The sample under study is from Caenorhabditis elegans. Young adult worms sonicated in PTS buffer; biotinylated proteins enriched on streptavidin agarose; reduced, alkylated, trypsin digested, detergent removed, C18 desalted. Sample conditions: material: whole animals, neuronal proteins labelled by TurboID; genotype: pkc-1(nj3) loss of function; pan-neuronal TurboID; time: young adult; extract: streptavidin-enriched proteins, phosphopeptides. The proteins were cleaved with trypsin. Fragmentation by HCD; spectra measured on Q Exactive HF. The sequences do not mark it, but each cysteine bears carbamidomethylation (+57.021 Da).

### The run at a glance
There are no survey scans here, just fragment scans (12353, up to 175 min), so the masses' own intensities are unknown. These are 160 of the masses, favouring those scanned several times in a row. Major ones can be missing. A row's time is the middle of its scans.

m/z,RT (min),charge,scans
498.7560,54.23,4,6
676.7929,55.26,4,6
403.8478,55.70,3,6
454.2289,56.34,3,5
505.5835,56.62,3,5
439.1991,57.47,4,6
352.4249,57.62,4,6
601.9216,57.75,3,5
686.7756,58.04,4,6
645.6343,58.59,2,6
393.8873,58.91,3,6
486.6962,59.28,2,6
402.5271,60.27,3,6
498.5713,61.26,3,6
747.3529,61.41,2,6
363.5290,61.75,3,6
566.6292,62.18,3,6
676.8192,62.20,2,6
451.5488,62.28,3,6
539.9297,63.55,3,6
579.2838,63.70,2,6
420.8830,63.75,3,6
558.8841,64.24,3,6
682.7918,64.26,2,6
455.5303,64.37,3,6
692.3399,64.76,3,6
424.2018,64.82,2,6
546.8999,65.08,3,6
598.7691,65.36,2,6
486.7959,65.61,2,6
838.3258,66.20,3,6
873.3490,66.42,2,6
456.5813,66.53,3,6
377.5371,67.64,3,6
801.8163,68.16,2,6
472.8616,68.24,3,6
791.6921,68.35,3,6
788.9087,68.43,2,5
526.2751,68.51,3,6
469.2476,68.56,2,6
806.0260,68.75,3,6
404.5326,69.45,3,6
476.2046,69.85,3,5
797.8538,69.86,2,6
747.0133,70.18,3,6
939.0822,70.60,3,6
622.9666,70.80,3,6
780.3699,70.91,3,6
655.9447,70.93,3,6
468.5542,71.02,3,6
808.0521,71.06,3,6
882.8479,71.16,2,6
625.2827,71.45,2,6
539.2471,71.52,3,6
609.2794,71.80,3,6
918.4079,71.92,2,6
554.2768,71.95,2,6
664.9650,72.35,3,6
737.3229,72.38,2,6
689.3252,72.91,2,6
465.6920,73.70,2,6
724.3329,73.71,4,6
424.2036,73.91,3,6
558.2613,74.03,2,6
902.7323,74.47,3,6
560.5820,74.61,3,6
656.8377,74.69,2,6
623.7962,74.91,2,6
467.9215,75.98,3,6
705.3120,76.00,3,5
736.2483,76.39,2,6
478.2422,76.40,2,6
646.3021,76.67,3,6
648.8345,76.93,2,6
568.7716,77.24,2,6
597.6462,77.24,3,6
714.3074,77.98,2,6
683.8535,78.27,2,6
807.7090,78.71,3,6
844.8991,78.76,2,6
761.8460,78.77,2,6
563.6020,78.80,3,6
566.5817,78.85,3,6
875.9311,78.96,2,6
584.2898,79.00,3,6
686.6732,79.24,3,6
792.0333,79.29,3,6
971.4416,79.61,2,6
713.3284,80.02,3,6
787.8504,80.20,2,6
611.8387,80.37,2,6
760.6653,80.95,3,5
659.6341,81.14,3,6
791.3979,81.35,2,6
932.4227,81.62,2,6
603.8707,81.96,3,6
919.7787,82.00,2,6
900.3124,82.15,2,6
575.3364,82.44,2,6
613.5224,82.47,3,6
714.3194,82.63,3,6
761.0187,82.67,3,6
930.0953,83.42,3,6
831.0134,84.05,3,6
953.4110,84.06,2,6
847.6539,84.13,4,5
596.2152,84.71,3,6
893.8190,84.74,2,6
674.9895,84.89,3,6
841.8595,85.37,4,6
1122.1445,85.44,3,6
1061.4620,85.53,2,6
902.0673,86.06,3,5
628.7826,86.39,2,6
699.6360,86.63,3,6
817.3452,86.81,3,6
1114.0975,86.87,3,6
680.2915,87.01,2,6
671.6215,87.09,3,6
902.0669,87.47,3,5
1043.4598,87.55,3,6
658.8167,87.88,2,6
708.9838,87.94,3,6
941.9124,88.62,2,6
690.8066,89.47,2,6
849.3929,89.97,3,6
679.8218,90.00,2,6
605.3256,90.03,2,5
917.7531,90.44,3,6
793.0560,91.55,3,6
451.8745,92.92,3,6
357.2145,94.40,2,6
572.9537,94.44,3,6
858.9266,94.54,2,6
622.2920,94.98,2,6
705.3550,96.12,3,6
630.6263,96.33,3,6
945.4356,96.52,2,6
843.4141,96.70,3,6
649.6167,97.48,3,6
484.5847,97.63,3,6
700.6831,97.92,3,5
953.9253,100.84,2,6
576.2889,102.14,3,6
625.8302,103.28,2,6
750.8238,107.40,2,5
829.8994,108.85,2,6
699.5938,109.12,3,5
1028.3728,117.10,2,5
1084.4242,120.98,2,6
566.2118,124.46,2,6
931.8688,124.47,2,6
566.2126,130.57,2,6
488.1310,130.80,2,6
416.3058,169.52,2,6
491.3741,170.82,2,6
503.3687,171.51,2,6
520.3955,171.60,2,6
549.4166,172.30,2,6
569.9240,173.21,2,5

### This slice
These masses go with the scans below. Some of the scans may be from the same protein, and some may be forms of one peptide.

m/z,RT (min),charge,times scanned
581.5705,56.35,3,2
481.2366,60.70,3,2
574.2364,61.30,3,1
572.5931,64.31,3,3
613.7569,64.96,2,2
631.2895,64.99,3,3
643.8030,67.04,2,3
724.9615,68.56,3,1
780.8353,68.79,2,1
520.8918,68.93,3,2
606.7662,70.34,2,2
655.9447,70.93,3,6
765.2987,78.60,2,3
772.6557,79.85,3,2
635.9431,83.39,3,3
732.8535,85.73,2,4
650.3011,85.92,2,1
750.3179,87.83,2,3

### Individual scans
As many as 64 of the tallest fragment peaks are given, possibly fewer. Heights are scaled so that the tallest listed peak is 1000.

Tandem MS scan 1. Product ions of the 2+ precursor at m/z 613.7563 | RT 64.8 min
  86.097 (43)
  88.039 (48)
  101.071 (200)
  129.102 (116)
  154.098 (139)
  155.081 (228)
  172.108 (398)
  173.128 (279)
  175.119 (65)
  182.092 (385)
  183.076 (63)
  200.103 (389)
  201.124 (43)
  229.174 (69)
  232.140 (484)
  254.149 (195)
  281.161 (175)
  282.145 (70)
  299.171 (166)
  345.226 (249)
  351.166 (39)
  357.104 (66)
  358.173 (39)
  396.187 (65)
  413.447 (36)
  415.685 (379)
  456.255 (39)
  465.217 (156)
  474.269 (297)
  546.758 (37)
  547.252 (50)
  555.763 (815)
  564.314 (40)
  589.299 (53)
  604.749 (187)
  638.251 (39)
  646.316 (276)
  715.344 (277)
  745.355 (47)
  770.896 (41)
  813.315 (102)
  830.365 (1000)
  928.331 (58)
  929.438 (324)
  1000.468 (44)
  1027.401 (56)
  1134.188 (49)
Ions assigned: y1+ 175.119 | y2+ 232.140 | y3+ 345.226 | y4+ 474.269 | y5+ 589.299 | y6+ 646.316 | y7+ 813.315 | y8+ 928.331 | y9+ 1027.401 | b2+ 200.103 | b3+ 299.171 | y4-H2O+ 456.255 | y7-H3PO4+ 715.344 | y7-H3PO4++ 358.173 | y8-H3PO4+ 830.365 | y8-H3PO4++ 415.685 | y9-H3PO4+ 929.438 | y9-H3PO4++ 465.217 | y10-H3PO4+ 1000.468 | b2-H2O+ 182.092 | b2-NH3+ 183.076 | b3-H2O+ 281.161 | b3-NH3+ 282.145 | b4-H2O+ 396.187 | a1+ 101.071 | a2+ 172.108 | prec-H2O++ 604.749 | imm. L/I 86.097 | imm. D 88.039
ID: QAVDS[+79.9663]GDEIGR, 99%
Source protein: Reticulon-like protein (ret-1, G5EDI2)

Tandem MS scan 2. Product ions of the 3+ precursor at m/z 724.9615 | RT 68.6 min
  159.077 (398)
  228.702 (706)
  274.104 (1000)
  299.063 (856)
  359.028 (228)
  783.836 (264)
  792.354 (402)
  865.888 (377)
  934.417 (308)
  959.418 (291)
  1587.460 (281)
Ions assigned: y9+ 934.417 | y14++ 783.836 | b2+ 159.077 | b3+ 274.104 | y15-H3PO4++ 792.354 | y16-H3PO4++ 865.888
ID: ASDAFDS[+79.9663]AKEHGEDAQESAK, 85%
Source protein: Plant Late Embryo Abundant (LEA) related (lea-1, H2FLL1)

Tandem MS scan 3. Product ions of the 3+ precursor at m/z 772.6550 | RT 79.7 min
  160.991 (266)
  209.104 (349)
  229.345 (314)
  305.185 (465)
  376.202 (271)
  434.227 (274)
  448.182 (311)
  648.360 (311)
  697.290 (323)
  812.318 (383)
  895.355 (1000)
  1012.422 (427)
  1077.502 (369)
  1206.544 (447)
Ions assigned: y3+ 305.185 | y4+ 434.227 | y6+ 648.360 | b2+ 209.104 | b7+ 697.290 | b8+ 812.318 | b10+ 1012.422 | y11-H3PO4+ 1077.502 | y12-H3PO4+ 1206.544 | b9-H2O+ 895.355 | b9-H2O++ 448.182
ID: AHSSDAQDTVESS[+79.9663]ASDTLESAK, 45%; alternatively AHSSDAQDTVESSAS[+79.9663]DTLESAK, 35%; alternatively AHSSDAQDTVES[+79.9663]SASDTLESAK, 10%
These differ only in where the modification sits.
Source protein: Plant Late Embryo Abundant (LEA) related (lea-1, H2FLL1)

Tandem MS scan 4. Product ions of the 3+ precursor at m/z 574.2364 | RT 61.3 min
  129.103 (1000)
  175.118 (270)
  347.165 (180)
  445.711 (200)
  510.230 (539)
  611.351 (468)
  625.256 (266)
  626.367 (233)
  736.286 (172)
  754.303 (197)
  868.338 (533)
Ions assigned: y1+ 175.118 | y3+ 347.165 | y4+ 510.230 | y5+ 625.256 | y7+ 868.338
ID: S[+79.9663]RSQTNVDQDYGDR, 35%; alternatively SRS[+79.9663]QTNVDQDYGDR, 30%; alternatively SRSQT[+79.9663]NVDQDYGDR, 20%
These differ only in where the modification sits.
Source protein: RNA-binding protein 6 (CELE_F53B3.6, Q20711)

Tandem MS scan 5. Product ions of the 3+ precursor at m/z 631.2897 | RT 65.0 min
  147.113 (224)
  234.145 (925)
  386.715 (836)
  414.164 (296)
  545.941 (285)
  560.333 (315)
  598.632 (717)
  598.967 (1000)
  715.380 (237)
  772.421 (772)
Ions assigned: y1+ 147.113 | y2+ 234.145 | y8+ 772.421 | y8++ 386.715 | prec-H3PO4+++ 598.632 | prec-H3PO4+++ 13C 598.967
ID: SASHDRT[+79.9663]PSTPDAIAASK, 15%; alternatively S[+79.9663]ASHDRTPSTPDAIAASK, 15%; alternatively SAS[+79.9663]HDRTPSTPDAIAASK, 10%; alternatively SASHDRTPST[+79.9663]PDAIAASK, 10%
These differ only in where the modification sits.
Source protein: Zf-C3H1 domain-containing protein (CELE_F53C11.5, Q93763), if the peptide is right

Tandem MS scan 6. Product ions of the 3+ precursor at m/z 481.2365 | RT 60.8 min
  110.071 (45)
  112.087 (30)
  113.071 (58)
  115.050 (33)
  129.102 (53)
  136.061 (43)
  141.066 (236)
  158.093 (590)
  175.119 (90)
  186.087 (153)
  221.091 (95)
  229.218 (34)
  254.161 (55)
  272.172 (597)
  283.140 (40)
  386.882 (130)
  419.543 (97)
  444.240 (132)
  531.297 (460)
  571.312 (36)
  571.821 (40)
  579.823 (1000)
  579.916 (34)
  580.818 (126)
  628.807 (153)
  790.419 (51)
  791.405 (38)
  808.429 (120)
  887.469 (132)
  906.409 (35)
Ions assigned: y1+ 175.119 | y2+ 272.172 | y8+ 906.409 | y11++ 628.807 | y11+++ 419.543 | b2+ 186.087 | b3+ 283.140 | y2-H2O+ 254.161 | y8-H3PO4+ 808.429 | y10-H3PO4++ 531.297 | y11-H3PO4++ 579.823 | a2+ 158.093 | imm. R-NH3 112.087
ID: NAPPRPPTTAS[+79.9663]PR, 85%
Source protein: Protein kinase domain-containing protein (gakh-1, Q20483)

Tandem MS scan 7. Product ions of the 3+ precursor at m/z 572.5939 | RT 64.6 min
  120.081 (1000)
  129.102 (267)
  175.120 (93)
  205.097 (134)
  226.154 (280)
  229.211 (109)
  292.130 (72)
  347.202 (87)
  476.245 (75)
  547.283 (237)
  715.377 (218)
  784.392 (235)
Ions assigned: y1+ 175.120 | y3+ 347.202 | y4+ 476.245 | y5+ 547.283 | y7+ 715.377 | b2+ 205.097 | b3+ 292.130 | y8-H3PO4+ 784.392 | internal PK 226.154 | imm. F 120.081
ID: FGSETSPKS[+79.9663]PAAEATR, 90%; alternatively FGSETS[+79.9663]PKSPAAEATR, 5%
These differ only in where the modification sits.
Source protein: RanBD1 domain-containing protein (glel-1, Q9XW62)

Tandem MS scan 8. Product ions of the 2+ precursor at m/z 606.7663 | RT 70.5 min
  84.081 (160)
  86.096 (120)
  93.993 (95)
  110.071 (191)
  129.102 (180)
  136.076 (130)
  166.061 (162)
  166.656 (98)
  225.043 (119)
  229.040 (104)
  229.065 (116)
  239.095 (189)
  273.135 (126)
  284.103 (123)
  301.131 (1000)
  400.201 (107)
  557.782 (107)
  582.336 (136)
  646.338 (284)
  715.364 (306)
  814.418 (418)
Ions assigned: y5+ 646.338 | b2+ 301.131 | b3+ 400.201 | b4++ 284.103 | y5-CH4SO+ 582.336 | y6-H3PO4+ 715.364 | y7-H3PO4+ 814.418 | a2+ 273.135 | prec-H3PO4++ 557.782 | imm. L/I 86.096 | imm. H 110.071 | imm. Y 136.076
ID: YHVS[+79.9663]PLM[+15.9949]NR, 90%
Source protein: Rho GTPase-activating protein syd-1 (syd-1, Q86NH1)

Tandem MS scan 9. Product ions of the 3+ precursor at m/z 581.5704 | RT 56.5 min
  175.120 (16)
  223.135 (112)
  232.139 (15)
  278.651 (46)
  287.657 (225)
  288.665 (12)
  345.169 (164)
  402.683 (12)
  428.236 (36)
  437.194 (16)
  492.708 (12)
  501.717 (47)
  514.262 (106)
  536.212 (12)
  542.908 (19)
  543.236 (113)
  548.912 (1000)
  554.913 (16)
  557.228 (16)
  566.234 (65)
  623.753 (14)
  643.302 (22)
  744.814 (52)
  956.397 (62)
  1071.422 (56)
Ions assigned: y1+ 175.120 | y2+ 232.139 | y4++ 223.135 | y5++ 287.657 | y6++ 345.169 | y7++ 402.683 | b4+ 514.262 | b5+ 643.302 | y4-NH3+ 428.236 | y5-H2O++ 278.651 | y8-H3PO4++ 437.194 | y9-H3PO4++ 501.717 | y10-H3PO4++ 566.234 | y11-H3PO4++ 623.753 | y13-H3PO4++ 744.814 | b8-H3PO4+ 956.397 | b9-H3PO4+ 1071.422 | b9-H3PO4++ 536.212 | prec-H3PO4+++ 548.912
ID: RIEDEES[+79.9663]DDEGRGR, 99%
Source protein: Methionine synthase reductase (mtrr-1, Q17574)

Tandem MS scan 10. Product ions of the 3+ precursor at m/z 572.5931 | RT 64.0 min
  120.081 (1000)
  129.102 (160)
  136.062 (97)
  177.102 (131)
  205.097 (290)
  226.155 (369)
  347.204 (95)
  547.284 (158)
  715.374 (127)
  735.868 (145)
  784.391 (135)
The same precursor as scan 7. The peaks in common include that scan's b2+, y3+, y5+ and y7+.
Ions assigned: y3+ 347.204 | y5+ 547.284 | y7+ 715.374 | b2+ 205.097 | y8-H3PO4+ 784.391 | y15-H3PO4++ 735.868 | a2+ 177.102 | internal PK 226.155 | imm. F 120.081
ID: FGSETSPKS[+79.9663]PAAEATR, 80%; alternatively FGSETS[+79.9663]PKSPAAEATR, 5%
These differ only in where the modification sits.
Source protein: RanBD1 domain-containing protein (glel-1, Q9XW62)

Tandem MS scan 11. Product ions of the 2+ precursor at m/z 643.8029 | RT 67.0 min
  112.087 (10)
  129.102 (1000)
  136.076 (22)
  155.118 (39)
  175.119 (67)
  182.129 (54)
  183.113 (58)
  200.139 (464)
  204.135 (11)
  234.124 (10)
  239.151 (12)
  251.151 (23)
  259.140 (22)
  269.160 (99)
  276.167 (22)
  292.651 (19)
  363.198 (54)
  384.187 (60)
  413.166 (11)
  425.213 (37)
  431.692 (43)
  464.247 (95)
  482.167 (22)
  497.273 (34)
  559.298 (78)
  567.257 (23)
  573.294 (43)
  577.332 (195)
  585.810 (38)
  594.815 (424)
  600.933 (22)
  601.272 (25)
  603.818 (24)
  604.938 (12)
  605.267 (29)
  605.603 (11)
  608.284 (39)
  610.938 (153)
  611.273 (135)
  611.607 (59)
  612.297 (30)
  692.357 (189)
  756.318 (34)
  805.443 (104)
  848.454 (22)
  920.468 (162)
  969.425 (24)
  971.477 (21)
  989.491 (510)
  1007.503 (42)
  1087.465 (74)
Ions assigned: y1+ 175.119 | y2+ 276.167 | y3+ 363.198 | y4+ 464.247 | y5+ 577.332 | y6+ 692.357 | y7+ 805.443 | y8+ 920.468 | y9+ 1087.465 | y10++ 608.284 | b2+ 200.139 | b4+ 482.167 | y2-NH3+ 259.140 | y9-H3PO4+ 989.491 | y10-H3PO4++ 559.298 | b2-H2O+ 182.129 | b2-NH3+ 183.113 | b3-H3PO4+ 269.160 | b4-H3PO4+ 384.187 | b5-H3PO4+ 497.273 | b6-H3PO4+ 612.297 | prec-H3PO4++ 594.815 | imm. R-NH3 112.087
ID: AKS[+79.9663]DIDLTSTR, 99%
Source protein: PDZ domain-containing protein (mpz-1, G5ECZ8)

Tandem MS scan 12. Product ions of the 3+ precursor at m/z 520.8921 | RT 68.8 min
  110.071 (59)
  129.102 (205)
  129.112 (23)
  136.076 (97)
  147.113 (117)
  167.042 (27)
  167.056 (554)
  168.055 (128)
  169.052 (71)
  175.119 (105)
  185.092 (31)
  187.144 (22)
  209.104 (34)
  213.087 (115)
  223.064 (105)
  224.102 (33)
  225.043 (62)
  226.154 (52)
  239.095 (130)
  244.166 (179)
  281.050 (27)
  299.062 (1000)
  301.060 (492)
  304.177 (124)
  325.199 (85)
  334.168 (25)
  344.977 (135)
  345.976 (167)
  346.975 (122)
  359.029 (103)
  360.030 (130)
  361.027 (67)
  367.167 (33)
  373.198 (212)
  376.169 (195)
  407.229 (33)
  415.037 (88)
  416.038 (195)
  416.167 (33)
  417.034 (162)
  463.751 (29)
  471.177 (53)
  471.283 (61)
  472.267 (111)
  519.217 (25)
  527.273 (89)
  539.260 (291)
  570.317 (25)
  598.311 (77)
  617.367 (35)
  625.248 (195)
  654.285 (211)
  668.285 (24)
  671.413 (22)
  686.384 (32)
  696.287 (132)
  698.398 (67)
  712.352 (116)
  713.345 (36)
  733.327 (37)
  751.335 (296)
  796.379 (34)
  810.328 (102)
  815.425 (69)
Ions assigned: y1+ 175.119 | y4+ 539.260 | y5+ 654.285 | y6+ 751.335 | y6++ 376.169 | b2+ 304.177 | b3+ 471.177 | b5+ 625.248 | b6+ 696.287 | b7+ 810.328 | y6-H2O+ 733.327 | y6-H2O++ 367.167 | b3-H3PO4+ 373.198 | b5-H3PO4+ 527.273 | b6-H3PO4+ 598.311 | b7-H3PO4+ 712.352 | a1+ 129.112 | imm. Y 136.076
ID: RFS[+79.9663]PGANPDYSNR, 99%
Source protein: RNA-binding protein 6 (CELE_F53B3.6, Q20711)

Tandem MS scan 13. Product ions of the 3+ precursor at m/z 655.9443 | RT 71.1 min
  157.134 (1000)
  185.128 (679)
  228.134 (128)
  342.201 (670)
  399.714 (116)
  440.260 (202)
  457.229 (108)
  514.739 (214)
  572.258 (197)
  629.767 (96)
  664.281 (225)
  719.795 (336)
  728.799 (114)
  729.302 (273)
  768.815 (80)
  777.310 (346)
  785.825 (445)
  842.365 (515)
Ions assigned: y4+ 440.260 | y6++ 342.201 | y7++ 399.714 | y8++ 457.229 | y9++ 514.739 | y10++ 572.258 | y11++ 629.767 | b2+ 185.128 | y12-H3PO4++ 664.281 | y13-H3PO4++ 728.799 | y14-H3PO4++ 785.825 | y15-H3PO4++ 842.365 | a2+ 157.134 | internal LN 228.134
ID: AILNES[+79.9663]DDDDDSRPAPR, 99%
Source protein: RNA polymerase-associated protein LEO1 (leo-1, Q17431)

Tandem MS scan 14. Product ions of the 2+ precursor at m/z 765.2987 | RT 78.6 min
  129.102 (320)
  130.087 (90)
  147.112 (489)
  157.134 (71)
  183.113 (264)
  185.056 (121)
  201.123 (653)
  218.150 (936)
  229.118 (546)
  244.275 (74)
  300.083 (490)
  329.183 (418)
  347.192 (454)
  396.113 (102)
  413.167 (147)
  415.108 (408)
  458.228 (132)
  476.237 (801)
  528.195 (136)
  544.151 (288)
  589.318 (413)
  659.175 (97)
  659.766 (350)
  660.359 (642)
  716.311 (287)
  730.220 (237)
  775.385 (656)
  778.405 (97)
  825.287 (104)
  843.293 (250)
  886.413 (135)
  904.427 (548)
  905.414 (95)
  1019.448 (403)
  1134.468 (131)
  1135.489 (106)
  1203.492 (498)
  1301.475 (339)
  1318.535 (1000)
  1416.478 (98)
Ions assigned: y1+ 147.112 | y2+ 218.150 | y3+ 347.192 | y4+ 476.237 | y5+ 589.318 | y6+ 660.359 | y7+ 775.385 | y8+ 904.427 | y9+ 1019.448 | y10+ 1134.468 | y11+ 1301.475 | y12+ 1416.478 | b2+ 229.118 | b3+ 396.113 | y1-H2O+ 129.102 | y1-NH3+ 130.087 | y3-H2O+ 329.183 | y4-H2O+ 458.228 | y8-H2O+ 886.413 | y11-H3PO4+ 1203.492 | y12-H3PO4+ 1318.535 | y12-H3PO4++ 659.766 | b4-H3PO4+ 413.167 | b5-H3PO4+ 528.195 | b8-H3PO4+ 843.293 | a2+ 201.123 | prec-H3PO4++ 716.311
ID: IDS[+79.9663]DDEDALEEAK, 99%
Source protein: SNU (Yeast Small NUclear ribonucleoprotein associated) homolog (snu-66, O01524)

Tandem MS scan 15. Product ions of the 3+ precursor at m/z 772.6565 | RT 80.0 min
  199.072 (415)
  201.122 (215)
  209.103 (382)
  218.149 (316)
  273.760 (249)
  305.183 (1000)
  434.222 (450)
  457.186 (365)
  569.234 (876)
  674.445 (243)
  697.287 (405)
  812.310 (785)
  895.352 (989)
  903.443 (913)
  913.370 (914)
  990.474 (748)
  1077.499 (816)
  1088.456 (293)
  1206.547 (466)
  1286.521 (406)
Ions assigned: y2+ 218.149 | y3+ 305.183 | y4+ 434.222 | y10+ 1088.456 | b2+ 209.103 | b6+ 569.234 | b7+ 697.287 | b8+ 812.310 | b9+ 913.370 | b9++ 457.186 | y2-NH3+ 201.122 | y9-H3PO4+ 903.443 | y10-H3PO4+ 990.474 | y11-H3PO4+ 1077.499 | y12-H3PO4+ 1206.547 | y12-H2O+ 1286.521 | b9-H2O+ 895.352
ID: AHSSDAQDTVESSAS[+79.9663]DTLESAK, 80%; alternatively AHSSDAQDTVESSASDT[+79.9663]LESAK, 15%
These differ only in where the modification sits.
Source protein: Plant Late Embryo Abundant (LEA) related (lea-1, H2FLL1)

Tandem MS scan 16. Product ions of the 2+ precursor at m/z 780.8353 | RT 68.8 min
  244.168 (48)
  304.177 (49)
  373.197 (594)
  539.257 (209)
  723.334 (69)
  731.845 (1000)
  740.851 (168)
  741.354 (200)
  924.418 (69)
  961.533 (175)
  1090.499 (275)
Ions assigned: y4+ 539.257 | y10+ 1090.499 | b2+ 304.177 | b3-H3PO4+ 373.197 | b9-H3PO4+ 924.418 | prec-H3PO4++ 731.845
ID: RFS[+79.9663]PGANPDYSNR, 90%
Source protein: RNA-binding protein 6 (CELE_F53B3.6, Q20711)

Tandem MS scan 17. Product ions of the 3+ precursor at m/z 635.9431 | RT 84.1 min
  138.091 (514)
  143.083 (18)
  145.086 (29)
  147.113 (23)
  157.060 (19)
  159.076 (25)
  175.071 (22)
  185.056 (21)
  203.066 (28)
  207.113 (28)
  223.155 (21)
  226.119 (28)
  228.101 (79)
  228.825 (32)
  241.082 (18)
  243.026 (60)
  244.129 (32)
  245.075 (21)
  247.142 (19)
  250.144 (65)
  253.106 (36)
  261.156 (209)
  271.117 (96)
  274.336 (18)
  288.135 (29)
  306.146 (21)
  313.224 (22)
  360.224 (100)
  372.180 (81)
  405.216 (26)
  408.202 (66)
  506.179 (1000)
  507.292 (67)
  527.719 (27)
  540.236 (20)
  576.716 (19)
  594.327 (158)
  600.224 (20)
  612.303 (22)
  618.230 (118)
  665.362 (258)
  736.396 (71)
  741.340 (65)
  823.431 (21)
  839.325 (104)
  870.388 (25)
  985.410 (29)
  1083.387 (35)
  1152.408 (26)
Ions assigned: y1+ 147.113 | y2+ 261.156 | y3+ 360.224 | y4+ 507.292 | y5+ 594.327 | y6+ 665.362 | y7+ 736.396 | y8+ 823.431 | b3+ 313.224 | b7+ 839.325 | b9+ 1083.387 | y2-NH3+ 244.129 | b6-H3PO4+ 612.303 | b7-H3PO4+ 741.340 | b8-H3PO4+ 870.388 | b9-H3PO4+ 985.410 | b10-H2O+ 1152.408 | internal ASF-H2O 288.135 | internal ASF 306.146 | internal ASFV 405.216
ID: KLADS[+79.9663]DEEDSAASFVNK, 99%
Source protein: SNU (Yeast Small NUclear ribonucleoprotein associated) homolog (snu-66, O01524)

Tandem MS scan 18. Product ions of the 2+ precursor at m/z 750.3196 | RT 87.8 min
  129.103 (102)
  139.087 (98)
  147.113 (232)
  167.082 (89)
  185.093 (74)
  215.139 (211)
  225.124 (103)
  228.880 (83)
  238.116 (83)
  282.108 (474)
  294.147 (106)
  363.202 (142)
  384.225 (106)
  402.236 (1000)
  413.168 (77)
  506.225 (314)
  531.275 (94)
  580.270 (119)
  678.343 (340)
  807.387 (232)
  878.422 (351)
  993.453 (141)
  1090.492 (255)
Ions assigned: y1+ 147.113 | y4+ 402.236 | y5+ 531.275 | y6+ 678.343 | y7+ 807.387 | y8+ 878.422 | y9+ 993.453 | y10+ 1090.492 | y1-H2O+ 129.103 | y4-H2O+ 384.225 | y11-H3PO4++ 580.270 | b2-H2O+ 225.124 | a2+ 215.139 | internal PS-H2O 167.082 | internal PS 185.093 | internal PDAE 413.168
ID: ELS[+79.9663]PDAEFEPSAK, 99%
Source protein: Nuclear hormone receptor family member nhr-66 (nhr-66, H2KYJ8)

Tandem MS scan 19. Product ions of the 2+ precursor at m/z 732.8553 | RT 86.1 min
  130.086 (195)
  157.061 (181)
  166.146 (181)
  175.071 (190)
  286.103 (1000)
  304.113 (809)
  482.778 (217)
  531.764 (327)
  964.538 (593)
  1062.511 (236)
Ions assigned: y10+ 1062.511 | y10++ 531.764 | b2+ 175.071 | b3+ 304.113 | y1-NH3+ 130.086 | y10-H3PO4+ 964.538 | y10-H3PO4++ 482.778 | b2-H2O+ 157.061 | b3-H2O+ 286.103
ID: SSEVPPSIS[+79.9663]PSGIK, 40%; alternatively SSEVPPSISPS[+79.9663]GIK, 10%; alternatively SSEVPPS[+79.9663]ISPSGIK, 10%
These differ only in where the modification sits.
Source protein: PDZ domain-containing protein (mpz-1, G5ECZ8), if the peptide is right

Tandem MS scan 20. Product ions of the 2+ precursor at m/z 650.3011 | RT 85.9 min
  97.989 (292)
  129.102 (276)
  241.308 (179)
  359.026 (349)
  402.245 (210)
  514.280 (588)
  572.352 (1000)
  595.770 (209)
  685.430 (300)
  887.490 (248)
Ions assigned: y3+ 402.245 | y5+ 572.352 | y6+ 685.430 | y8+ 887.490 | y10-H3PO4++ 514.280
ID: SSS[+79.9663]ASDLGIINR, 55%; alternatively S[+79.9663]SSASDLGIINR, 15%; alternatively SS[+79.9663]SASDLGIINR, 15%
These differ only in where the modification sits.
Source protein: Phospholipid/glycerol acyltransferase domain-containing protein (acl-5, Q21812)

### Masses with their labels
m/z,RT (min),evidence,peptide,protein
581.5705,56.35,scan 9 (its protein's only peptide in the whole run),RIEDEES[+79.9663]DDEGRGR,mtrr-1 (rests on one peptide)
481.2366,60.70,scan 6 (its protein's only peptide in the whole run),NAPPRPPTTAS[+79.9663]PR,gakh-1 (rests on one peptide)
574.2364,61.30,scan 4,S[+79.9663]RSQTNVDQDYGDR (site uncertain),RNA-binding protein 6 (Q20711)
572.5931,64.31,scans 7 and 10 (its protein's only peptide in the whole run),FGSETSPKS[+79.9663]PAAEATR (site uncertain),glel-1 (rests on one peptide)
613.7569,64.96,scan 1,QAVDS[+79.9663]GDEIGR,ret-1
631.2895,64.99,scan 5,SASHDRT[+79.9663]PSTPDAIAASK (only a guess),"Zf-C3H1 domain-containing protein (Q93763), if the peptide is right"
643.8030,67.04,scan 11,AKS[+79.9663]DIDLTSTR,mpz-1
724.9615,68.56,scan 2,ASDAFDS[+79.9663]AKEHGEDAQESAK,lea-1
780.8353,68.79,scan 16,RFS[+79.9663]PGANPDYSNR,RNA-binding protein 6 (Q20711)
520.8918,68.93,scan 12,RFS[+79.9663]PGANPDYSNR,RNA-binding protein 6 (Q20711)
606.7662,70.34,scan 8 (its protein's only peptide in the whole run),YHVS[+79.9663]PLM[+15.9949]NR,syd-1 (rests on one peptide)
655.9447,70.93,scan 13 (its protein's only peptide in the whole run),AILNES[+79.9663]DDDDDSRPAPR,leo-1 (rests on one peptide)
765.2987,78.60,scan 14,IDS[+79.9663]DDEDALEEAK,snu-66
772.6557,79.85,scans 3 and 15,AHSSDAQDTVESSAS[+79.9663]DTLESAK (site uncertain),lea-1
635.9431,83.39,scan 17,KLADS[+79.9663]DEEDSAASFVNK,snu-66
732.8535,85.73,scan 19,SSEVPPSIS[+79.9663]PSGIK (only a guess),"mpz-1, if the peptide is right"
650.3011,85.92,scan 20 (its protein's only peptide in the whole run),SSS[+79.9663]ASDLGIINR (site uncertain),acl-5 (rests on one peptide)
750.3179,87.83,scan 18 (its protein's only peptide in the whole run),ELS[+79.9663]PDAEFEPSAK,nhr-66 (rests on one peptide)

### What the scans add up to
- Scans 2, 3 and 15: 2 peptides of Plant Late Embryo Abundant (LEA) related (lea-1, H2FLL1). These scans cover residues 797-818 and 1010-1029 of its 1397 residues.
- Scans 4, 12 and 16: 2 peptides of RNA-binding protein 6 (CELE_F53B3.6, Q20711). These scans cover residues 6-18 and 52-65 of its 321 residues.
- Scans 14 and 17: 2 peptides of SNU (Yeast Small NUclear ribonucleoprotein associated) homolog (snu-66, O01524). These scans cover residues 135-151 and 616-628 of its 829 residues.